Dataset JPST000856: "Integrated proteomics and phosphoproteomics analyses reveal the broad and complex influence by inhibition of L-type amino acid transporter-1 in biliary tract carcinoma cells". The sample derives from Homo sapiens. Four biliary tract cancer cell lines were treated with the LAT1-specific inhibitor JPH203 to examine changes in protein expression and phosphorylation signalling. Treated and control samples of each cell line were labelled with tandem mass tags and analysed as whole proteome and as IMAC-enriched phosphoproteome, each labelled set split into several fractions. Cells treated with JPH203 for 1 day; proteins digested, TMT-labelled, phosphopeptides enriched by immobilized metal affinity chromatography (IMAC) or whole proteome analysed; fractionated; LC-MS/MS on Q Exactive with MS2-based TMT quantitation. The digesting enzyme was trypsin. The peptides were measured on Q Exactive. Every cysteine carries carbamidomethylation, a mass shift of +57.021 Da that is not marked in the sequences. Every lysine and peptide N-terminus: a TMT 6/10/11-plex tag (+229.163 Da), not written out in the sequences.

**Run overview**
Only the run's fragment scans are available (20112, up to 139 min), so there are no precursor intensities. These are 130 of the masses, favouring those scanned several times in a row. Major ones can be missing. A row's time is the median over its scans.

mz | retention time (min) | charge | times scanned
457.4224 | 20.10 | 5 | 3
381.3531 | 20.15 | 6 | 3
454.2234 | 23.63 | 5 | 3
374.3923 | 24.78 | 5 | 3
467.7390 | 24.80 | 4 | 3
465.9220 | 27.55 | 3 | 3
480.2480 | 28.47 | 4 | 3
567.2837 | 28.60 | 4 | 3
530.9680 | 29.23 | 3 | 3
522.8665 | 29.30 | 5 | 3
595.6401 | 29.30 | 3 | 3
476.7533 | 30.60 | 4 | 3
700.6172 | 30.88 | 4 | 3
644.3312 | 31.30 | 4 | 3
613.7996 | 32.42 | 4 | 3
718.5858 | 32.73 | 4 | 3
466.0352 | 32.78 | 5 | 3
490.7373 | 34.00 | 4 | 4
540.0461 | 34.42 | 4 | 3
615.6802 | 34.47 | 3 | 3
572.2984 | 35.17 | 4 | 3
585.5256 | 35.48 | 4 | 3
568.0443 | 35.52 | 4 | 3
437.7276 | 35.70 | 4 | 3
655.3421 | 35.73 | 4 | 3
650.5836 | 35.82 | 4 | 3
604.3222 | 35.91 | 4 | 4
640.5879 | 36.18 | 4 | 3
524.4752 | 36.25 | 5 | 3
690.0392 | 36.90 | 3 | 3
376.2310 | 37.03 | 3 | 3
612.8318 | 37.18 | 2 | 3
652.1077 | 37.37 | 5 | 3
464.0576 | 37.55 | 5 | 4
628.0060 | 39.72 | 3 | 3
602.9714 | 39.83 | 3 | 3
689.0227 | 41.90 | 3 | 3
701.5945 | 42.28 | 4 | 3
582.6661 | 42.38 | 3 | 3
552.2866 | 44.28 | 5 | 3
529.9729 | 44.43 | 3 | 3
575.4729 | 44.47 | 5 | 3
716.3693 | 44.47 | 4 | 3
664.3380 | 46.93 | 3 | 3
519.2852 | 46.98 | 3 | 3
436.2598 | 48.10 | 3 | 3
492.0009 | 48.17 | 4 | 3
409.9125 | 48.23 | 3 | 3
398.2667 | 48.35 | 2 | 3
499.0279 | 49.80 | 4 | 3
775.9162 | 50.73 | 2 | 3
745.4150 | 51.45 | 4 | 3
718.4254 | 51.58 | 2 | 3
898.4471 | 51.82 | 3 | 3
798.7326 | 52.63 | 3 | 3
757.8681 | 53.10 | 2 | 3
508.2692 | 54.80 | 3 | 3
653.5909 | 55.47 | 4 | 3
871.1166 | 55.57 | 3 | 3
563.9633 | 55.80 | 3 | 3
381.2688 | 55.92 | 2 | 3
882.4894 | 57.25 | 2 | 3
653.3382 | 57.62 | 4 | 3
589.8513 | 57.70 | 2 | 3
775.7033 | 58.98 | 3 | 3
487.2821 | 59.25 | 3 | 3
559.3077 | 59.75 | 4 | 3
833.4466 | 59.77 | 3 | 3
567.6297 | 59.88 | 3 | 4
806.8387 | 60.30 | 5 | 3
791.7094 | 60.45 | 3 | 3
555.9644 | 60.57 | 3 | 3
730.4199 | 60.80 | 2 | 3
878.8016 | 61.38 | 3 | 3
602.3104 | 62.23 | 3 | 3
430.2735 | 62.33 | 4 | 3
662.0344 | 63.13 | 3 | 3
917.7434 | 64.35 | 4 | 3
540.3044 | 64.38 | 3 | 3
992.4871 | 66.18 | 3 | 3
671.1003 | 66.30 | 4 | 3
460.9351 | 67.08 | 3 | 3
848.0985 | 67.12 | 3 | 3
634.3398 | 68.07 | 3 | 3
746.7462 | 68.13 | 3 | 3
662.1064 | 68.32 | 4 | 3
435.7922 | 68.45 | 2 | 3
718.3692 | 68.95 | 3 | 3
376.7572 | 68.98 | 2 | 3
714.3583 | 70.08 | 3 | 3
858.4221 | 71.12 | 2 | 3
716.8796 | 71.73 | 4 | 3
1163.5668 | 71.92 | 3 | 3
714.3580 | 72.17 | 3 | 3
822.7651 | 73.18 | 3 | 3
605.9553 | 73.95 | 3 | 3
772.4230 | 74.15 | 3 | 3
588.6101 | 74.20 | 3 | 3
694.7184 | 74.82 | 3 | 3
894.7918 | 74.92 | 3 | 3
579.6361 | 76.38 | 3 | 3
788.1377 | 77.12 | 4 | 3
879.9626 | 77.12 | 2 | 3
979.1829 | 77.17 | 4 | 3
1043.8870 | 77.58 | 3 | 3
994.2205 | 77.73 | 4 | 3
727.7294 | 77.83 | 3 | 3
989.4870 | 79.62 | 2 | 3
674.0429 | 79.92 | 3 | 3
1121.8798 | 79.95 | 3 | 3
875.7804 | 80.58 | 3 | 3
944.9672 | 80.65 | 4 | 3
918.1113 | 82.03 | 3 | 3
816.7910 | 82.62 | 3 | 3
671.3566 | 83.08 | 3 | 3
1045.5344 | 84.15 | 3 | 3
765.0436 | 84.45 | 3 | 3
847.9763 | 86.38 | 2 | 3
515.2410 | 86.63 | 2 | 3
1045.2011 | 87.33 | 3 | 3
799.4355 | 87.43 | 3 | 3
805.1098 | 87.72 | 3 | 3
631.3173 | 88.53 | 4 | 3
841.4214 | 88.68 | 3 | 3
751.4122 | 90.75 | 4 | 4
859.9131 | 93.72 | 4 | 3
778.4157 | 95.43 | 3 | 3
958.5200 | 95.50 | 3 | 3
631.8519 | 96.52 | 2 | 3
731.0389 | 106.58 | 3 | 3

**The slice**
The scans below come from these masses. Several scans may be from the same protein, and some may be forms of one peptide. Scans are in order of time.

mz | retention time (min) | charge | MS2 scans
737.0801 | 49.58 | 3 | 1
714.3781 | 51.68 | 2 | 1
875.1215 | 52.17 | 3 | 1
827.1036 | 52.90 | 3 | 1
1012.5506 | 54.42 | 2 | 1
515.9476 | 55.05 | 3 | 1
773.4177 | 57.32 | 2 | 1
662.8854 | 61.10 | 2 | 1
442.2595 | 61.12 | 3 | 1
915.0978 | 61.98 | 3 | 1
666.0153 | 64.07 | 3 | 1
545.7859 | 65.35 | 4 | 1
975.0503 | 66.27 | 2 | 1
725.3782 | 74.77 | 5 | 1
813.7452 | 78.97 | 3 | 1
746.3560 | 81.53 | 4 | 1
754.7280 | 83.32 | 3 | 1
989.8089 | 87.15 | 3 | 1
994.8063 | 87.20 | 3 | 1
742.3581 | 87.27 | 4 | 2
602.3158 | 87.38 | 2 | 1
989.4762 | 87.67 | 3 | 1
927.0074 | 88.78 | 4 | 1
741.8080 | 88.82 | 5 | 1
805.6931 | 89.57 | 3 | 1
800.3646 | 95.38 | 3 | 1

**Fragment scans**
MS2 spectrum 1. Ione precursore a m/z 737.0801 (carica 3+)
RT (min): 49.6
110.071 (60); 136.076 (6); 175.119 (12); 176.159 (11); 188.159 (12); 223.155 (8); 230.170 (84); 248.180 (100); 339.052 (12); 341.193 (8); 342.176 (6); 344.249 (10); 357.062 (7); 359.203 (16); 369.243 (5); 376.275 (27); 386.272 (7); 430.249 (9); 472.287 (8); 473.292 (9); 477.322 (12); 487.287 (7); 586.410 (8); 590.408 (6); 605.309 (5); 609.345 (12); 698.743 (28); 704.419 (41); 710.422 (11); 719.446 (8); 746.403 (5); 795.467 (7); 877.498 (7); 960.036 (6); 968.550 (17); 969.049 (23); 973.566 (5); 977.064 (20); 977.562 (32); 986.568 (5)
Leading candidate: RLQGQLQGGS[Phospho]REITK - 90%
Source protein: Conserved oligomeric Golgi complex subunit 5 (COG5, Q9UP83)
Peaks accounted for: 230.170: cleaved tag, 376.275: y1, 386.272: b1, 477.322: y2, 590.408: y3, 704.419: p-H3PO4+++, 719.446: y4, 795.467: b5-NH3

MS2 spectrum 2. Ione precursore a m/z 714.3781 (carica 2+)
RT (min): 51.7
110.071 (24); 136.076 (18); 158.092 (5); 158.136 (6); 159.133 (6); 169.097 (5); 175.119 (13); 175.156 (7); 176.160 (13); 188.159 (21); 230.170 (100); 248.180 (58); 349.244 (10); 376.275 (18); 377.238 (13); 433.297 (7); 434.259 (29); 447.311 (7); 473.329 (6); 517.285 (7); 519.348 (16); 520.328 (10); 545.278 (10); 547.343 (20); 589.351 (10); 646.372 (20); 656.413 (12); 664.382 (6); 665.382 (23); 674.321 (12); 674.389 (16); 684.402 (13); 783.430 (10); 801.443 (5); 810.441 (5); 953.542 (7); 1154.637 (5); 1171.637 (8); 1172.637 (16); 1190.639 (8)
Leading candidate: FGLHGS[Phospho]SGK - 98%
Source protein: Isoform 2 of Exocyst complex component 1 (EXOC1, Q9NV70-2)
Peaks accounted for: 110.071: immonium H, 230.170: cleaved tag, 349.244: a1, 376.275: y1, 377.238: b1, 433.297: y2, 434.259: b2, 519.348: a3, 520.328: y3, 547.343: b3, 589.351: y4-H3PO4, 646.372: y5-H3PO4, 665.382: p-H3PO4++, 684.402: b4, 783.430: y6-H3PO4, 810.441: b6-H3PO4, 953.542: y8-H3PO4

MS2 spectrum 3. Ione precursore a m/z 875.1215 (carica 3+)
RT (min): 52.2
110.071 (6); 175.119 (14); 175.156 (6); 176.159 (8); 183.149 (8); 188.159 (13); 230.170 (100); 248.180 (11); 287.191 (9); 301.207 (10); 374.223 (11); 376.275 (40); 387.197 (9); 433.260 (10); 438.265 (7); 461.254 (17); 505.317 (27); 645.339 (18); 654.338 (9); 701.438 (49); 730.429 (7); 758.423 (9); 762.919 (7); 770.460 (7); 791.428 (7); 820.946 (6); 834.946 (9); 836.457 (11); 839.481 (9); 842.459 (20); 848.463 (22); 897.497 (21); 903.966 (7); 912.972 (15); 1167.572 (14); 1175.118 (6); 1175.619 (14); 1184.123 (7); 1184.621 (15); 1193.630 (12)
Leading candidate: GSSPSIRPIQGSQGSSS[Phospho]PVEK - 95%
Source protein: Ubiquitin carboxyl-terminal hydrolase BAP1 (BAP1, Q92560)
Peaks accounted for: 230.170: cleaved tag, 287.191: b1, 374.223: b2, 376.275: y1, 433.260: a3, 461.254: b3, 505.317: y2, 645.339: b5, 701.438: y4, 730.429: a6, 758.423: b6, 762.919: b13++, 770.460: y5-H3PO4, 791.428: b14++, 834.946: b15++, 842.459: p-H3PO4+++, 897.497: b7-NH3, 912.972: b17-H3PO4++

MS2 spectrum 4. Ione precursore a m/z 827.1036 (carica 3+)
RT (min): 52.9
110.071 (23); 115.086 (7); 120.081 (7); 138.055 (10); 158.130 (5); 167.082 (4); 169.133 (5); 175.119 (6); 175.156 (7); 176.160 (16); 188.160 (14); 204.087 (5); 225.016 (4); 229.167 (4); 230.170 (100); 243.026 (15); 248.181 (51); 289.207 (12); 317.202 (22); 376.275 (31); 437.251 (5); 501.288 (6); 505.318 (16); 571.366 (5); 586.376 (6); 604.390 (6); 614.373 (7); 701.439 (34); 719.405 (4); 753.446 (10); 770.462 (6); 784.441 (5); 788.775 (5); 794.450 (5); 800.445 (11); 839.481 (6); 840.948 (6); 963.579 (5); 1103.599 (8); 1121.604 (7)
Against scan 3, this peptide measures about 144.05 Da lighter. Recurring here: scan 3's y1, y2 and y4. Moved by the same mass, divided by the ion's charge: scan 3's b3 to 317.202 (b1 here), b5 to 501.288 (b3 here), b6 to 614.373 (b4 here), b14++ to 719.405 (b12++ here).
Leading candidate: SPSIRPIQGSQGSSS[Phospho]PVEK - 70% or SPSIRPIQGSQGSS[Phospho]SPVEK - 15% or SPSIRPIQGSQGS[Phospho]SSPVEK - 15%
Source protein: Ubiquitin carboxyl-terminal hydrolase BAP1 (BAP1, Q92560)
Fragments explained for the first candidate: 230.170: cleaved tag, 289.207: a1, 317.202: b1, 376.275: y1, 501.288: b3, 505.318: y2, 586.376: y3-H2O, 604.390: y3, 614.373: b4, 701.439: y4, 719.405: b12++, 753.446: b5-NH3, 770.462: b5, 794.450: p-H3PO4+++, 840.948: b15-H3PO4++, 963.579: b7-NH3

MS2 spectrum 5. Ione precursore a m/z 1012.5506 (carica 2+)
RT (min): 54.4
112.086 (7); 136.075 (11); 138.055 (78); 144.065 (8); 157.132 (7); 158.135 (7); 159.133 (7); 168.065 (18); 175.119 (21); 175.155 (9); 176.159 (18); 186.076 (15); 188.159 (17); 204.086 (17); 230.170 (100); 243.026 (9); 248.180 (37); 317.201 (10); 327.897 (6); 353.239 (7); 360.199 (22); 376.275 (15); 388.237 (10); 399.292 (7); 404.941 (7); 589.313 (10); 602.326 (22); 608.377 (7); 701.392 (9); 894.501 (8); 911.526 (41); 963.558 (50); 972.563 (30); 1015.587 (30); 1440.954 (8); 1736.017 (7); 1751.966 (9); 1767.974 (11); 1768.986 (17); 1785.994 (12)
Leading candidate: SASNKS[Phospho]PLVLEANR - 98%
Source protein: Ubiquitin carboxyl-terminal hydrolase BAP1 (BAP1, Q92560)
Peaks accounted for: 112.086: immonium R-NH3, 175.119: y1, 230.170: cleaved tag, 317.201: b1, 360.199: y3, 388.237: b2, 589.313: b4, 602.326: y5, 701.392: y6, 894.501: y8-NH3, 911.526: y8, 963.558: p-H3PO4++, 1015.587: b6-H3PO4

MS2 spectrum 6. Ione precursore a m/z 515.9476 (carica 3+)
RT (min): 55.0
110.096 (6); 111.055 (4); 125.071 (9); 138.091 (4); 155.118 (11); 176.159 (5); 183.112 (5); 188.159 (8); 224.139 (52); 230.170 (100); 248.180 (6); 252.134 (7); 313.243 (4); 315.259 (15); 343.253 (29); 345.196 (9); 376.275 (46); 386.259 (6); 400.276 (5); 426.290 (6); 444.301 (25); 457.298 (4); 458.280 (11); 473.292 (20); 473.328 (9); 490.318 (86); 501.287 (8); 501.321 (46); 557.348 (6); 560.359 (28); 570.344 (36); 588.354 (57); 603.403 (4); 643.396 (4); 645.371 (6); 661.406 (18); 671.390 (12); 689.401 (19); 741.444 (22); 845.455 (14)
Leading candidate: LTGSTS[Phospho]SLNK - 50% or LTGSTSS[Phospho]LNK - 45%
Source protein: Isoform 2 of Exocyst complex component 1 (EXOC1, Q9NV70-2) (or a close relative)
Fragments explained for the first candidate: 230.170: cleaved tag, 315.259: a1, 343.253: b1, 376.275: y1, 426.290: b2-H2O, 444.301: b2, 473.292: y2-NH3, 473.328: a3, 490.318: y2, 501.321: b3, 560.359: a4, 570.344: b4-H2O, 588.354: b4, 603.403: y3, 661.406: a5, 671.390: b5-H2O, 689.401: b5, 845.455: b7-H3PO4

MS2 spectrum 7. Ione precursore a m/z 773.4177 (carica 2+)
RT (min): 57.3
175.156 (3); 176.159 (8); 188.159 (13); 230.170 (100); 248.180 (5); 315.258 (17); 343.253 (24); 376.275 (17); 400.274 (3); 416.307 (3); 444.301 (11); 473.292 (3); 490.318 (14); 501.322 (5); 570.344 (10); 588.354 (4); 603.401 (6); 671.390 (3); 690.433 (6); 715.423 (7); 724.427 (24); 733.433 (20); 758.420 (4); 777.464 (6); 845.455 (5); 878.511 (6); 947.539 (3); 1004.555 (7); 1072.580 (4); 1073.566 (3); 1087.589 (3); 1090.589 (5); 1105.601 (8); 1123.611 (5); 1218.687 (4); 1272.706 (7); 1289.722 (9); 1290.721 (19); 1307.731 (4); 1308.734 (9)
Leading candidate: LTGS[Phospho]TSSLNK - 80% or LTGST[Phospho]SSLNK - 15%
Source protein: Isoform 2 of Exocyst complex component 1 (EXOC1, Q9NV70-2) (or a close relative)
Fragments explained for the first candidate: 230.170: cleaved tag, 315.258: a1, 343.253: b1, 376.275: y1, 416.307: a2, 444.301: b2, 473.292: y2-NH3, 490.318: y2, 501.322: b3, 570.344: b4-H3PO4, 603.401: y3, 671.390: b5-H3PO4, 690.433: y4, 724.427: p-H3PO4++, 758.420: b6-H3PO4, 777.464: y5, 845.455: b7-H3PO4, 878.511: y6, 947.539: y7-H3PO4, 1004.555: y8-H3PO4, 1072.580: b9-H3PO4, 1105.601: y9-H3PO4

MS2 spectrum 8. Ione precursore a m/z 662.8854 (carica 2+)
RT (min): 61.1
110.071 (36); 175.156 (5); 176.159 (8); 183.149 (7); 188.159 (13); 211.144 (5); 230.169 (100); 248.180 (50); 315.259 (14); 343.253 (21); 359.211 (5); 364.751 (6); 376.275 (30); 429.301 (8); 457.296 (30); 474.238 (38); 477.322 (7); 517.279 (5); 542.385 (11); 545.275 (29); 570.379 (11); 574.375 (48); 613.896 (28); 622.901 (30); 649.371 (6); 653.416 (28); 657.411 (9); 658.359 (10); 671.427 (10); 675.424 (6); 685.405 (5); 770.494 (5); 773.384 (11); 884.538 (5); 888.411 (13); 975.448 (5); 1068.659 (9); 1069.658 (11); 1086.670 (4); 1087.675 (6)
Leading candidate: LNIT[Phospho]PTK - 99%
Source protein: Transcription elongation factor SPT6 (SUPT6H, Q7KZ85)
Peaks accounted for: 230.169: cleaved tag, 315.259: a1, 343.253: b1, 376.275: y1, 429.301: a2, 457.296: b2, 477.322: y2, 542.385: a3, 570.379: b3, 574.375: y3, 613.896: p-H3PO4++, 653.416: b4-H3PO4, 657.411: y4-H3PO4, 770.494: y5-H3PO4, 884.538: y6-H3PO4

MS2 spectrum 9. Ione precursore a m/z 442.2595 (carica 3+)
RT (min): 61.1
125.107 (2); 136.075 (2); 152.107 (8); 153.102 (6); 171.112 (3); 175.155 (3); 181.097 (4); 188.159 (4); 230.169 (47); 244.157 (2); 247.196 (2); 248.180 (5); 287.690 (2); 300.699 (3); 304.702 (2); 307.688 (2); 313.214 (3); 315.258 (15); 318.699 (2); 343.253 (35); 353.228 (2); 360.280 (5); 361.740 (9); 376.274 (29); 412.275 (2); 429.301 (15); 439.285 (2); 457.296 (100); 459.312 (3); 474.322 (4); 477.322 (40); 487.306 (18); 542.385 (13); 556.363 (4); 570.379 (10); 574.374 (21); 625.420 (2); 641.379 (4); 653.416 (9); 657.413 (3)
Same neutral mass as scan 8, in a different charge state and at about the same time. The peaks in common include scan 8's b1, b2, b3, y1, y2 and y3.
Leading candidate: LNIT[Phospho]PTK - 99%
Source protein: Transcription elongation factor SPT6 (SUPT6H, Q7KZ85)
Peaks accounted for: 230.169: cleaved tag, 287.690: y3++, 315.258: a1, 343.253: b1, 376.274: y1, 429.301: a2, 439.285: b2-H2O, 457.296: b2, 459.312: y2-H2O, 477.322: y2, 542.385: a3, 556.363: y3-H2O, 570.379: b3, 574.374: y3, 653.416: b4-H3PO4, 657.413: y4-H3PO4

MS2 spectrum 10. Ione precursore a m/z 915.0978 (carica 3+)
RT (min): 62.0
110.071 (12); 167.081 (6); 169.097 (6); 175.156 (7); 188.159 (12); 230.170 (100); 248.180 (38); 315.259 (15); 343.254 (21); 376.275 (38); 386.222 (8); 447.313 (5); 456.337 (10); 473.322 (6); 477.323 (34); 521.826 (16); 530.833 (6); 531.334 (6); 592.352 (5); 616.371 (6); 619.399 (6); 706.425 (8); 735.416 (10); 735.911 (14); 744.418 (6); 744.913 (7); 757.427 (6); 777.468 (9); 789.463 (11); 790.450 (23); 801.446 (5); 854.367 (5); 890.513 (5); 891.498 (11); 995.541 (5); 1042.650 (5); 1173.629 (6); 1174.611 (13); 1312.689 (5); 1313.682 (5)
Leading candidate: SS[Phospho]PCLSTASQM[Oxidation]SSVSMASGSVK - 70% or S[Phospho]SPCLSTASQM[Oxidation]SSVSMASGSVK - 10% or something unlisted - 20%
Source protein: Calmodulin-regulated spectrin-associated protein 1 (CAMSAP1, Q5T5Y3)
Fragments explained for the first candidate: 230.170: cleaved tag, 376.275: y1, 386.222: b2-H3PO4, 619.399: y4, 706.425: y5, 777.468: y6, 854.367: b5, 995.541: y8

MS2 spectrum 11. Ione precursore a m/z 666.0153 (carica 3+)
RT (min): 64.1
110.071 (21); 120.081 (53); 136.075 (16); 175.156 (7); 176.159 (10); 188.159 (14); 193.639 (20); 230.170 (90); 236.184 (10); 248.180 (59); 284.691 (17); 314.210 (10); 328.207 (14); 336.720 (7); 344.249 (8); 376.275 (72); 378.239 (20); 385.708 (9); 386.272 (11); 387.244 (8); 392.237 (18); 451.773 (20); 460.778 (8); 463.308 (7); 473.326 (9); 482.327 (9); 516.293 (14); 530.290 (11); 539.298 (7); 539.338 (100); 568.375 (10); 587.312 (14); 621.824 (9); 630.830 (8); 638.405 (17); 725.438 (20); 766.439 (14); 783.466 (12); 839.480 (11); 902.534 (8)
Leading candidate: RLS[Phospho]SQFENSVYK - 95% or RLSS[Phospho]QFENSVYK - 5%
Source protein: MORC family CW-type zinc finger protein 3 (MORC3, Q14149)
Fragments explained for the first candidate: 120.081: immonium F, 136.075: immonium Y, 193.639: b1++, 230.170: cleaved tag, 284.691: b3-H3PO4++, 328.207: b4-H3PO4++, 376.275: y1, 386.272: b1, 392.237: b5-H3PO4++, 482.327: b2-NH3, 530.290: b7-H3PO4++, 539.338: y2, 568.375: b3-H3PO4, 587.312: b8-H3PO4++, 630.830: b9-H3PO4++, 638.405: y3, 725.438: y4, 783.466: b5-H3PO4, 839.480: y5

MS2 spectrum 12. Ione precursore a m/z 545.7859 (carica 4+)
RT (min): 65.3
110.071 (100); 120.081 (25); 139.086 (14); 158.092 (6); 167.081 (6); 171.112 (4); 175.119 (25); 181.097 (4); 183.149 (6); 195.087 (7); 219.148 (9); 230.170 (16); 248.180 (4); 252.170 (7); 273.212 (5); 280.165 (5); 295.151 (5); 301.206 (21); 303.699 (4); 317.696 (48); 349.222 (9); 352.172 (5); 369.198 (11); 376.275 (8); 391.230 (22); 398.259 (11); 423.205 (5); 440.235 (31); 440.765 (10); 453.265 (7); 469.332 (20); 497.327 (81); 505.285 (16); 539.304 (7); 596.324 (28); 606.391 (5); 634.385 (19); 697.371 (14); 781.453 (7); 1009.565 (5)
Leading candidate: APVHFVEPLS[Phospho]PTGVAGHR - 98%
Source protein: Calmodulin-regulated spectrin-associated protein 1 (CAMSAP1, Q5T5Y3)
Peaks accounted for: 110.071: immonium H, 120.081: immonium F, 158.092: y1-NH3, 171.112: internal VA, 175.119: y1, 195.087: internal GH, 230.170: cleaved tag, 273.212: a1, 295.151: y2-NH3, 301.206: b1, 317.696: b4++, 352.172: y3-NH3, 369.198: y3, 391.230: b5++, 398.259: b2, 423.205: y4-NH3, 440.235: y4, 440.765: b6++, 469.332: a3, 497.327: b3, 505.285: b7++, 539.304: y5, 596.324: y6, 606.391: a4, 634.385: b4, 697.371: y7, 781.453: b5, 1009.565: b7

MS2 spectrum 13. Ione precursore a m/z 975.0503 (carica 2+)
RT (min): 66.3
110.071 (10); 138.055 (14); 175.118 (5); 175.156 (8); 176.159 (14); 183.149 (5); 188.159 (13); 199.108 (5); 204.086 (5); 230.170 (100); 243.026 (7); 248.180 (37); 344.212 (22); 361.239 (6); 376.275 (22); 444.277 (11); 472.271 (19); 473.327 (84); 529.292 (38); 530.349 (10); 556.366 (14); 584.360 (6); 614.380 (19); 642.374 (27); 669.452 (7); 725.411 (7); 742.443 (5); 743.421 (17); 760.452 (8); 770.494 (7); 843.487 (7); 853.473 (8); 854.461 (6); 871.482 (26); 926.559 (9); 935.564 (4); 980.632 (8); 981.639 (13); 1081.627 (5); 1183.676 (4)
Leading candidate: none found

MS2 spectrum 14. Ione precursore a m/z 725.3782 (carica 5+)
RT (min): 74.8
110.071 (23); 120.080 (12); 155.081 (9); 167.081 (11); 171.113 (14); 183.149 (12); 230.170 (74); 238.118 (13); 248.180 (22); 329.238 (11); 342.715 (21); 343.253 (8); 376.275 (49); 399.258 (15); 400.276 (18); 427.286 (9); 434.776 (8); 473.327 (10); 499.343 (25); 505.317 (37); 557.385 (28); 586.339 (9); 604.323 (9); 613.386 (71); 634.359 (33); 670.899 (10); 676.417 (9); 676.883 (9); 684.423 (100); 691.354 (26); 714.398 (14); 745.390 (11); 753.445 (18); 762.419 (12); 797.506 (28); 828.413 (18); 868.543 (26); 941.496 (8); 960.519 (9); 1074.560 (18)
Leading candidate: VAVNALAVGEPGTAS[Phospho]KPAS[Phospho]PIGGPTQEEK - 50% or VAVNALAVGEPGT[Phospho]ASKPAS[Phospho]PIGGPTQEEK - 35% or VAVNALAVGEPGT[Phospho]AS[Phospho]KPASPIGGPTQEEK - 5%
Source protein: E1A-binding protein p400 (EP400, Q96L91)
Fragments explained for the first candidate: 155.081: internal PG, 171.113: internal AV, 230.170: cleaved tag, 329.238: b1, 376.275: y1, 400.276: b2, 499.343: b3, 505.317: y2, 613.386: b4, 634.359: y3, 684.423: b5, 745.390: y4-NH3, 762.419: y4, 797.506: b6, 868.543: b7, 960.519: y6, 1074.560: y8

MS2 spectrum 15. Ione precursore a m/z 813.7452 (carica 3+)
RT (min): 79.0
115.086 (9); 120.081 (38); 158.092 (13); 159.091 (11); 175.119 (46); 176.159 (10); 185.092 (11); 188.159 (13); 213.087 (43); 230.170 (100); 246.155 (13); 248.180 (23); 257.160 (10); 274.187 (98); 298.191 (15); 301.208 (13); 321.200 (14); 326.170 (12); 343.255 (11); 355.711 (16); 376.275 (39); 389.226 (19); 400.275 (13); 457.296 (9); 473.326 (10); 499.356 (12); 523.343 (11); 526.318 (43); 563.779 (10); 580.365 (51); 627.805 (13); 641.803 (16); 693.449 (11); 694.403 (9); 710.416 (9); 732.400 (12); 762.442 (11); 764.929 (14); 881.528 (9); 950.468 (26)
Leading candidate: AVGS[Phospho]PATATPDLVSMATTQGVR - 85% or something unlisted - 15%
Source protein: E1A-binding protein p400 (EP400, Q96L91)
Peaks accounted for: 158.092: y1-NH3, 175.119: y1, 230.170: cleaved tag, 257.160: y2-NH3, 274.187: y2, 301.208: b1, 326.170: internal PDL, 400.275: b2, 457.296: b3, 526.318: b4-H3PO4, 694.403: b6-H3PO4, 732.400: y7, 950.468: y9

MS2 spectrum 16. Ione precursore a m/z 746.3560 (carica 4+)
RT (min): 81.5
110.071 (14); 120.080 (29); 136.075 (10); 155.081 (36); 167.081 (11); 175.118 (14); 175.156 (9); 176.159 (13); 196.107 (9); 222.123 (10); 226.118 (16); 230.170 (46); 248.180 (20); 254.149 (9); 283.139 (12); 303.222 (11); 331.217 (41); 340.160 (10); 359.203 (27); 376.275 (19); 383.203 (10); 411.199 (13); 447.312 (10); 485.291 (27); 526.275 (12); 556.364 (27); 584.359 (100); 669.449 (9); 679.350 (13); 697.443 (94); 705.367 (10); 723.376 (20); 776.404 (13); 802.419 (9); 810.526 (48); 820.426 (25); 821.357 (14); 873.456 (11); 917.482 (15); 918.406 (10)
Leading candidate: TPGVLLPGAGGAAGFGM[Oxidation]TS[Phospho]PPPPTS[Phospho]PSR - 65% or TPGVLLPGAGGAAGFGM[Oxidation]T[Phospho]SPPPPTS[Phospho]PSR - 15% or TPGVLLPGAGGAAGFGM[Oxidation]TS[Phospho]PPPPT[Phospho]SPSR - 5% or something unlisted - 15%
Source protein: E1A-binding protein p400 (EP400, Q96L91) (or a close relative)
Fragments explained for the first candidate: 120.080: immonium F, 155.081: internal PG, 175.118: y1, 226.118: internal PGA, 230.170: cleaved tag, 254.149: internal PGV, 283.139: internal PGAG, 303.222: a1, 331.217: b1, 340.160: internal PGAGG, 359.203: y3, 411.199: internal PGAGGA, 485.291: b3, 556.364: a4, 584.359: b4, 669.449: a5, 697.443: b5, 723.376: y7-H3PO4, 810.526: b6, 820.426: y8-H3PO4, 821.357: y7, 917.482: y9-H3PO4, 918.406: y8

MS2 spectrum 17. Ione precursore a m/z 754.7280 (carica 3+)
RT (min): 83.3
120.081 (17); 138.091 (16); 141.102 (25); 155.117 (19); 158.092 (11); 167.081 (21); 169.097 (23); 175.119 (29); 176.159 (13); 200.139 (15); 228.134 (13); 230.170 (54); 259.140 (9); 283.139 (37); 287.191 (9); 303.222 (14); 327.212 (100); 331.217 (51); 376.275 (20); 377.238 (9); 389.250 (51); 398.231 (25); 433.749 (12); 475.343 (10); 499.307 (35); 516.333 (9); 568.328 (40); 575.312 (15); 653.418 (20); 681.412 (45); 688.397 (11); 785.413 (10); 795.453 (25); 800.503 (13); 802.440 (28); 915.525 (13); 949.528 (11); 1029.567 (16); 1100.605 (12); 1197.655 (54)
Leading candidate: TPAS[Phospho]INATPANINLADLTR - 99%
Source protein: Transcription elongation factor SPT6 (SUPT6H, Q7KZ85)
Peaks accounted for: 141.102: internal PA-CO, 158.092: y1-NH3, 169.097: internal PA, 175.119: y1, 200.139: internal IN-CO, 228.134: internal IN, 230.170: cleaved tag, 259.140: y2-NH3, 283.139: internal PAN, 303.222: a1, 331.217: b1, 389.250: y3, 499.307: b3, 568.328: b4-H3PO4, 575.312: y5, 681.412: b5-H3PO4, 688.397: y6, 785.413: y7-NH3, 795.453: b6-H3PO4, 802.440: y7, 915.525: y8, 1029.567: y9, 1100.605: y10, 1197.655: y11

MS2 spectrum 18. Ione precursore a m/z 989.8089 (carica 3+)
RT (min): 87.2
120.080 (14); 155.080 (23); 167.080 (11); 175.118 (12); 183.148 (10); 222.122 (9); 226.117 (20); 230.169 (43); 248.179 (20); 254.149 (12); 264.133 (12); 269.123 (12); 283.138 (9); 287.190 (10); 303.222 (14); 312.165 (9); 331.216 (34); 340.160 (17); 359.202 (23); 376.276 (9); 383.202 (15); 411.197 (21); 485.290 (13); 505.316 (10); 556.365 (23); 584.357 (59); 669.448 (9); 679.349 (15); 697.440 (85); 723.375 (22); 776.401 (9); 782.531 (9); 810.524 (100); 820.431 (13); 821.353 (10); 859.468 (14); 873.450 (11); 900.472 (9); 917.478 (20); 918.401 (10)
Leading candidate: TPGVLLPGAGGAAGFGMTS[Phospho]PPPPTS[Phospho]PSR as its M+1 isotope - 70% or TPGVLLPGAGGAAGFGMT[Phospho]SPPPPTS[Phospho]PSR as its M+1 isotope - 10% or TPGVLLPGAGGAAGFGMTS[Phospho]PPPPT[Phospho]SPSR as its M+1 isotope - 5% or something unlisted - 15%
Source protein: E1A-binding protein p400 (EP400, Q96L91) (or a close relative)
Fragments explained for the first candidate: 120.080: immonium F, 155.080: internal PG, 175.118: y1, 226.117: internal PGA, 230.169: cleaved tag, 254.149: internal PGV, 283.138: internal PGAG, 303.222: a1, 331.216: b1, 340.160: internal PGAGG, 359.202: y3, 411.197: internal PGAGGA, 485.290: b3, 556.365: a4, 584.357: b4, 669.448: a5, 697.440: b5, 723.375: y7-H3PO4, 782.531: a6, 810.524: b6, 820.431: y8-H3PO4, 821.353: y7, 917.478: y9-H3PO4, 918.401: y8

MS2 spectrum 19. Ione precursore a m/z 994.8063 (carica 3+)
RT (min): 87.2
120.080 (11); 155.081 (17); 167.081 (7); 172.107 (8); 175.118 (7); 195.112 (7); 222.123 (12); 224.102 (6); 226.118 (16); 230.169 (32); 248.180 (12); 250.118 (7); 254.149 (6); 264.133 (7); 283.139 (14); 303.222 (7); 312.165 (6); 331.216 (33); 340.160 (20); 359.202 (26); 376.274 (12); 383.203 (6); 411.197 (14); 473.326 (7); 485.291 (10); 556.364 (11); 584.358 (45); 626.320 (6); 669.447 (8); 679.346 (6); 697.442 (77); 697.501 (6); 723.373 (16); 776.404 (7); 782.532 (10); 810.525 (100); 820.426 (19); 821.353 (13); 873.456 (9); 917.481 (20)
Leading candidate: TPGVLLPGAGGAAGFGM[Oxidation]TS[Phospho]PPPPTS[Phospho]PSR - 65% or TPGVLLPGAGGAAGFGM[Oxidation]T[Phospho]SPPPPTS[Phospho]PSR - 15% or TPGVLLPGAGGAAGFGM[Oxidation]TS[Phospho]PPPPT[Phospho]SPSR - 10% or something unlisted - 10%
Source protein: E1A-binding protein p400 (EP400, Q96L91) (or a close relative)
Fragments explained for the first candidate: 120.080: immonium F, 155.081: internal PG, 175.118: y1, 195.112: internal PP, 226.118: internal PGA, 230.169: cleaved tag, 254.149: internal PGV, 283.139: internal PGAG, 303.222: a1, 331.216: b1, 340.160: internal PGAGG, 359.202: y3, 411.197: internal PGAGGA, 485.291: b3, 556.364: a4, 584.358: b4, 626.320: y6-H3PO4, 669.447: a5, 697.442: b5, 723.373: y7-H3PO4, 782.532: a6, 810.525: b6, 820.426: y8-H3PO4, 821.353: y7, 917.481: y9-H3PO4

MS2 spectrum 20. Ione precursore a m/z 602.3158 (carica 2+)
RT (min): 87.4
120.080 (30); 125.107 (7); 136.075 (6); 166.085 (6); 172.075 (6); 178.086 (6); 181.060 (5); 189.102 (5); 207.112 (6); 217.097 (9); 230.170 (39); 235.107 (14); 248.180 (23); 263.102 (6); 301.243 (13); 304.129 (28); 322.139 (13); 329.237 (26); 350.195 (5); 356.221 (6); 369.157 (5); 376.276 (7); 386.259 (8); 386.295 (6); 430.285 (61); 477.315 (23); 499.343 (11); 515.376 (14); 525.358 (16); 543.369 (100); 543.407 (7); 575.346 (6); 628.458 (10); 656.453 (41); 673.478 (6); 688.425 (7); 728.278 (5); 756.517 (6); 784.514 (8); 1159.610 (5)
Leading candidate: VTLLQSS[Phospho]F - 75% or VTLLQS[Phospho]SF - 25%
Source protein: Pleckstrin homology domain-containing family A member 4 (PLEKHA4, Q9H4M7)
Fragments explained for the first candidate: 120.080: immonium F, 166.085: y1, 230.170: cleaved tag, 235.107: y2-H3PO4, 301.243: a1, 322.139: y3-H3PO4, 329.237: b1, 430.285: b2, 515.376: a3, 525.358: b3-H2O, 543.369: b3, 628.458: a4, 656.453: b4, 756.517: a5, 784.514: b5

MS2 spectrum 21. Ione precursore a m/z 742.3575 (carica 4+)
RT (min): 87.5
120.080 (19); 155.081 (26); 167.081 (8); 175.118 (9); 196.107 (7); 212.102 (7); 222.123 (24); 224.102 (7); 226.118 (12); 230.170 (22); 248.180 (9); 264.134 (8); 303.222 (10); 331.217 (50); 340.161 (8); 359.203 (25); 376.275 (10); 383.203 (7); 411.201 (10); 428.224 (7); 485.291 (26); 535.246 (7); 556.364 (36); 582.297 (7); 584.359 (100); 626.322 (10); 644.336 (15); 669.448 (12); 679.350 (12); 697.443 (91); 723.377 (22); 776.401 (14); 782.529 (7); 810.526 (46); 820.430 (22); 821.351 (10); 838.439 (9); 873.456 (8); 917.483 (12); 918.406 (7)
Leading candidate: TPGVLLPGAGGAAGFGMTS[Phospho]PPPPTS[Phospho]PSR - 70% or TPGVLLPGAGGAAGFGMT[Phospho]SPPPPTS[Phospho]PSR - 15% or something unlisted - 15%
Source protein: E1A-binding protein p400 (EP400, Q96L91) (or a close relative)
Fragments explained for the first candidate: 120.080: immonium F, 155.081: internal PG, 175.118: y1, 226.118: internal PGA, 230.170: cleaved tag, 303.222: a1, 331.217: b1, 340.161: internal PGAGG, 359.203: y3, 411.201: internal PGAGGA, 428.224: y4-H3PO4, 485.291: b3, 556.364: a4, 584.359: b4, 626.322: y6-H3PO4, 669.448: a5, 697.443: b5, 723.377: y7-H3PO4, 782.529: a6, 810.526: b6, 820.430: y8-H3PO4, 821.351: y7, 917.483: y9-H3PO4, 918.406: y8

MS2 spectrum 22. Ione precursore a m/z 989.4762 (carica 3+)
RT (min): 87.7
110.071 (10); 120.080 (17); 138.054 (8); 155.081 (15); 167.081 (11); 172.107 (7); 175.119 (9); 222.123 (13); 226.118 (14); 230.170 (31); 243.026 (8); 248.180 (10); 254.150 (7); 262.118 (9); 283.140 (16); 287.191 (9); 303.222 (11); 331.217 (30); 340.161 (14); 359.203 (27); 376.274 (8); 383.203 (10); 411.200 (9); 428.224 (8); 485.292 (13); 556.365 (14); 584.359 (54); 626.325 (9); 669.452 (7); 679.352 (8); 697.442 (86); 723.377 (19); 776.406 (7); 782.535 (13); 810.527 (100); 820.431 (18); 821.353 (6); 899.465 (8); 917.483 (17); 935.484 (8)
Leading candidate: TPGVLLPGAGGAAGFGMTS[Phospho]PPPPTS[Phospho]PSR - 75% or TPGVLLPGAGGAAGFGMT[Phospho]SPPPPTS[Phospho]PSR - 15% or something unlisted - 10%
Source protein: E1A-binding protein p400 (EP400, Q96L91) (or a close relative)
Fragments explained for the first candidate: 120.080: immonium F, 155.081: internal PG, 175.119: y1, 226.118: internal PGA, 230.170: cleaved tag, 254.150: internal PGV, 262.118: internal GFG, 283.140: internal PGAG, 303.222: a1, 331.217: b1, 340.161: internal PGAGG, 359.203: y3, 411.200: internal PGAGGA, 428.224: y4-H3PO4, 485.292: b3, 556.365: a4, 584.359: b4, 626.325: y6-H3PO4, 669.452: a5, 697.442: b5, 723.377: y7-H3PO4, 782.535: a6, 810.527: b6, 820.431: y8-H3PO4, 821.353: y7, 917.483: y9-H3PO4

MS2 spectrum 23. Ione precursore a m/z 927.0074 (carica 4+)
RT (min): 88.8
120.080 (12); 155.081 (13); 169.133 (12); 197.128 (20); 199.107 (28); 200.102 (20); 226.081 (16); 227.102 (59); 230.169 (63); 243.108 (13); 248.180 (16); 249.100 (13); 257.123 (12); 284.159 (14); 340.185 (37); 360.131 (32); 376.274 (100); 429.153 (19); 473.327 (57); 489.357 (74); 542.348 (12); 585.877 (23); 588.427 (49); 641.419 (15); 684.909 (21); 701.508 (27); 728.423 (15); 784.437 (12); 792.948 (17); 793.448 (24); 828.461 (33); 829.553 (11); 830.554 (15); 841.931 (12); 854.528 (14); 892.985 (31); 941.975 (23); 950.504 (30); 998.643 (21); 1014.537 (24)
Leading candidate: IKEEVLS[Phospho]ESEAENQQAGAAALAPEIVIK - 80% or IKEEVLSES[Phospho]EAENQQAGAAALAPEIVIK - 5%
Source protein: Anaphase-promoting complex subunit 4 (ANAPC4, Q9UJX5)
Fragments explained for the first candidate: 199.107: internal PE-CO, 200.102: internal QA, 227.102: internal PE, 230.169: cleaved tag, 243.108: internal NQ, 257.123: internal QQ, 340.185: internal PEI, 376.274: y1, 489.357: y2, 585.877: b6++, 588.427: y3, 684.909: b8-H3PO4++, 701.508: y4, 728.423: b9-H3PO4++, 792.948: b10-H3PO4++, 793.448: b10-H3PO4++ isotope, 828.461: b11-H3PO4++, 829.553: b3, 830.554: y5, 841.931: b10++, 892.985: b12-H3PO4++, 941.975: b12++, 998.643: y7

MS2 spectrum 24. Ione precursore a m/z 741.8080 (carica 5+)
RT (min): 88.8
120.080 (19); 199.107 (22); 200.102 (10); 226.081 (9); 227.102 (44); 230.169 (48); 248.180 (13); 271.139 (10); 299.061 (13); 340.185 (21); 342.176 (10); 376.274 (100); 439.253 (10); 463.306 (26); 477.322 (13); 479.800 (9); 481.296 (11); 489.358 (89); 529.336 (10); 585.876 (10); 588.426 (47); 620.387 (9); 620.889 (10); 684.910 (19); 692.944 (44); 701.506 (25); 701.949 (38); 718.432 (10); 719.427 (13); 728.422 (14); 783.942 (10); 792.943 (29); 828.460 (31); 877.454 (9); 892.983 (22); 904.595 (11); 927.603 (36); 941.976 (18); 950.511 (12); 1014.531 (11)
Leading candidate: IKEEVLS[Phospho]ESEAENQQAGAAALAPEIVIK - 95%
Source protein: Anaphase-promoting complex subunit 4 (ANAPC4, Q9UJX5)
Peaks accounted for: 199.107: internal PE-CO, 200.102: internal QA, 227.102: internal PE, 230.169: cleaved tag, 271.139: internal AGAA, 340.185: internal PEI, 376.274: y1, 439.253: internal PEIV, 479.800: b4++, 489.358: y2, 529.336: b5++, 585.876: b6++, 588.426: y3, 620.387: b7-H3PO4++, 620.889: b7-H3PO4++ isotope, 684.910: b8-H3PO4++, 701.506: y4, 718.432: y13-NH3++, 728.422: b9-H3PO4++, 792.943: b10-H3PO4++, 828.460: b11-H3PO4++, 877.454: b11++, 892.983: b12-H3PO4++, 927.603: y6, 941.976: b12++

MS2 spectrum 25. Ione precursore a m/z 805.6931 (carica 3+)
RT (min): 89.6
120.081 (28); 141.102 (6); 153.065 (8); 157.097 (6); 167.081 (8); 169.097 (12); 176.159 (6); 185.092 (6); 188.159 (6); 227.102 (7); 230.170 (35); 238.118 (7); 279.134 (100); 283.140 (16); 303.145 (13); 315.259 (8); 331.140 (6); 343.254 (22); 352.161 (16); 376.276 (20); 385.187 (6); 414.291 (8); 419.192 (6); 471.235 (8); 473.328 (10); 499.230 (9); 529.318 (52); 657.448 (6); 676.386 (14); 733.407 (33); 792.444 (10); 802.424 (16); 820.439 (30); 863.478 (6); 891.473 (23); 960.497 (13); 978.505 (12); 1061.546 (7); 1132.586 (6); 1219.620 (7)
Leading candidate: LADFGSASM[Oxidation]AS[Phospho]PANSFVGTPY - 45% or LADFGSASM[Oxidation]ASPANSFVGT[Phospho]PY - 35% or LADFGSASM[Oxidation]ASPANS[Phospho]FVGTPY - 10%
Source protein: Serine/threonine-protein kinase TAO1 (TAOK1, Q7L7X3) (or a close relative)
Fragments explained for the first candidate: 120.081: immonium F, 141.102: internal PA-CO, 157.097: internal VG, 169.097: internal PA, 230.170: cleaved tag, 279.134: y2, 283.140: internal PAN, 315.259: a1, 343.254: b1, 414.291: b2, 419.192: y4-H2O, 529.318: b3, 676.386: b4, 733.407: b5, 792.444: a6, 802.424: b6-H2O, 820.439: b6, 863.478: a7, 891.473: b7, 960.497: b8-H2O, 978.505: b8, 1061.546: b9-CH4SO, 1132.586: b10-CH4SO

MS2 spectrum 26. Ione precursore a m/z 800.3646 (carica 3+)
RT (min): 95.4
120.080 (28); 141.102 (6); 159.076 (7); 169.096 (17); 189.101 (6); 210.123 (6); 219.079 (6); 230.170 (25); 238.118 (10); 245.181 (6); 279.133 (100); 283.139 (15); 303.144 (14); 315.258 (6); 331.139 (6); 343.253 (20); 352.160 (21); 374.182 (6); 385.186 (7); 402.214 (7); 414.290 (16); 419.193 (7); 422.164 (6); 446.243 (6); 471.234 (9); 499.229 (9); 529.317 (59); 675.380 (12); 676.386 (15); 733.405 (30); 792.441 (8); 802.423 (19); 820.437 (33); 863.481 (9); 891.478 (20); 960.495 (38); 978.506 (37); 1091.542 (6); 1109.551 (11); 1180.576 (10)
Leading candidate: LADFGSASMAS[Phospho]PANSFVGTPY - 50% or LADFGSASMASPANSFVGT[Phospho]PY - 35% or LADFGSASMASPANS[Phospho]FVGTPY - 10%
Source protein: Serine/threonine-protein kinase TAO1 (TAOK1, Q7L7X3) (or a close relative)
Fragments explained for the first candidate: 120.080: immonium F, 141.102: internal PA-CO, 159.076: internal SA, 169.096: internal PA, 219.079: internal SM, 230.170: cleaved tag, 279.133: y2, 283.139: internal PAN, 315.258: a1, 343.253: b1, 414.290: b2, 419.193: y4-H2O, 529.317: b3, 676.386: b4, 733.405: b5, 792.441: a6, 802.423: b6-H2O, 820.437: b6, 863.481: a7, 891.478: b7, 960.495: b8-H2O, 978.506: b8, 1091.542: b9-H2O, 1109.551: b9, 1180.576: b10

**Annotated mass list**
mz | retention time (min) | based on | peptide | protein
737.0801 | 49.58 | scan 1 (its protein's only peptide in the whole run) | RLQGQLQGGS[Phospho]REITK | COG5 (rests on one peptide)
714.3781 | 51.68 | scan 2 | FGLHGS[Phospho]SGK | EXOC1
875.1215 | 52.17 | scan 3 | GSSPSIRPIQGSQGSSS[Phospho]PVEK | BAP1
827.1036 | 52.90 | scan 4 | SPSIRPIQGSQGSSS[Phospho]PVEK (site uncertain) | BAP1
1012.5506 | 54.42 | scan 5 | SASNKS[Phospho]PLVLEANR | BAP1
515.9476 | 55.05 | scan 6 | LTGSTS[Phospho]SLNK (site uncertain) | EXOC1 (or a close relative)
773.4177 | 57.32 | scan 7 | LTGS[Phospho]TSSLNK (site uncertain) | EXOC1 (or a close relative)
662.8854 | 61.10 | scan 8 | LNIT[Phospho]PTK | SUPT6H
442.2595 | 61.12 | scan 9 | LNIT[Phospho]PTK | SUPT6H
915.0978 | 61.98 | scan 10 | SS[Phospho]PCLSTASQM[Oxidation]SSVSMASGSVK (site uncertain) | CAMSAP1
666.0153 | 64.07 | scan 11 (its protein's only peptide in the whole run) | RLS[Phospho]SQFENSVYK (site uncertain) | MORC3 (rests on one peptide)
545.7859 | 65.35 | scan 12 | APVHFVEPLS[Phospho]PTGVAGHR | CAMSAP1
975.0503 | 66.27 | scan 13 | unknown | -
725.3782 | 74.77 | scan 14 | VAVNALAVGEPGTAS[Phospho]KPAS[Phospho]PIGGPTQEEK (site uncertain) | EP400
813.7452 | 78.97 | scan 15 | AVGS[Phospho]PATATPDLVSMATTQGVR | EP400
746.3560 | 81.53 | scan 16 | TPGVLLPGAGGAAGFGM[Oxidation]TS[Phospho]PPPPTS[Phospho]PSR (site uncertain) | EP400 (or a close relative)
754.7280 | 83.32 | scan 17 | TPAS[Phospho]INATPANINLADLTR | SUPT6H
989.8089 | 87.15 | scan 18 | TPGVLLPGAGGAAGFGMTS[Phospho]PPPPTS[Phospho]PSR as its M+1 isotope (site uncertain) | EP400 (or a close relative)
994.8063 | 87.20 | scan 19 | TPGVLLPGAGGAAGFGM[Oxidation]TS[Phospho]PPPPTS[Phospho]PSR (site uncertain) | EP400 (or a close relative)
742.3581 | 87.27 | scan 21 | TPGVLLPGAGGAAGFGMTS[Phospho]PPPPTS[Phospho]PSR (site uncertain) | EP400 (or a close relative)
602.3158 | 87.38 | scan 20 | VTLLQSS[Phospho]F (site uncertain) | PLEKHA4
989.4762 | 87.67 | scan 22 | TPGVLLPGAGGAAGFGMTS[Phospho]PPPPTS[Phospho]PSR (site uncertain) | EP400 (or a close relative)
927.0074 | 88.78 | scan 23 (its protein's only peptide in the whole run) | IKEEVLS[Phospho]ESEAENQQAGAAALAPEIVIK (site uncertain) | ANAPC4 (rests on one peptide)
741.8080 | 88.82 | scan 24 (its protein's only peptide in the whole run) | IKEEVLS[Phospho]ESEAENQQAGAAALAPEIVIK | ANAPC4 (rests on one peptide)
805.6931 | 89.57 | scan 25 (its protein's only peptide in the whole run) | LADFGSASM[Oxidation]AS[Phospho]PANSFVGTPY (site uncertain) | TAOK1 (or a close relative) (rests on one peptide)
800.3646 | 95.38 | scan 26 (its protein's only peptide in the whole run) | LADFGSASMAS[Phospho]PANSFVGTPY (site uncertain) | TAOK1 (or a close relative) (rests on one peptide)

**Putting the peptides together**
- Scans 2, 6 and 7: 2 peptides of Isoform 2 of Exocyst complex component 1 (EXOC1, Q9NV70-2). These scans cover residues 443-461 of its 879 residues. 1 of the peptides could also come from a close relative.
- Scans 3, 4 and 5: 3 peptides of Ubiquitin carboxyl-terminal hydrolase BAP1 (BAP1, Q92560). These scans cover residues 287-300 and 581-601 of its 729 residues.
- Scans 8, 9 and 17: 2 peptides of Transcription elongation factor SPT6 (SUPT6H, Q7KZ85). These scans cover residues 616-622 and 1532-1550 of its 1726 residues.
- Scans 10 and 12: 2 peptides of Calmodulin-regulated spectrin-associated protein 1 (CAMSAP1, Q5T5Y3). These scans cover residues 792-813 and 1071-1088 of its 1602 residues.
- Scans 14, 15, 16, 18, 19, 21 and 22: 3 peptides of E1A-binding protein p400 (EP400, Q96L91). These scans cover residues 297-324, 1714-1742 and 2683-2704 of its 3159 residues. 1 of the peptides could also come from a close relative.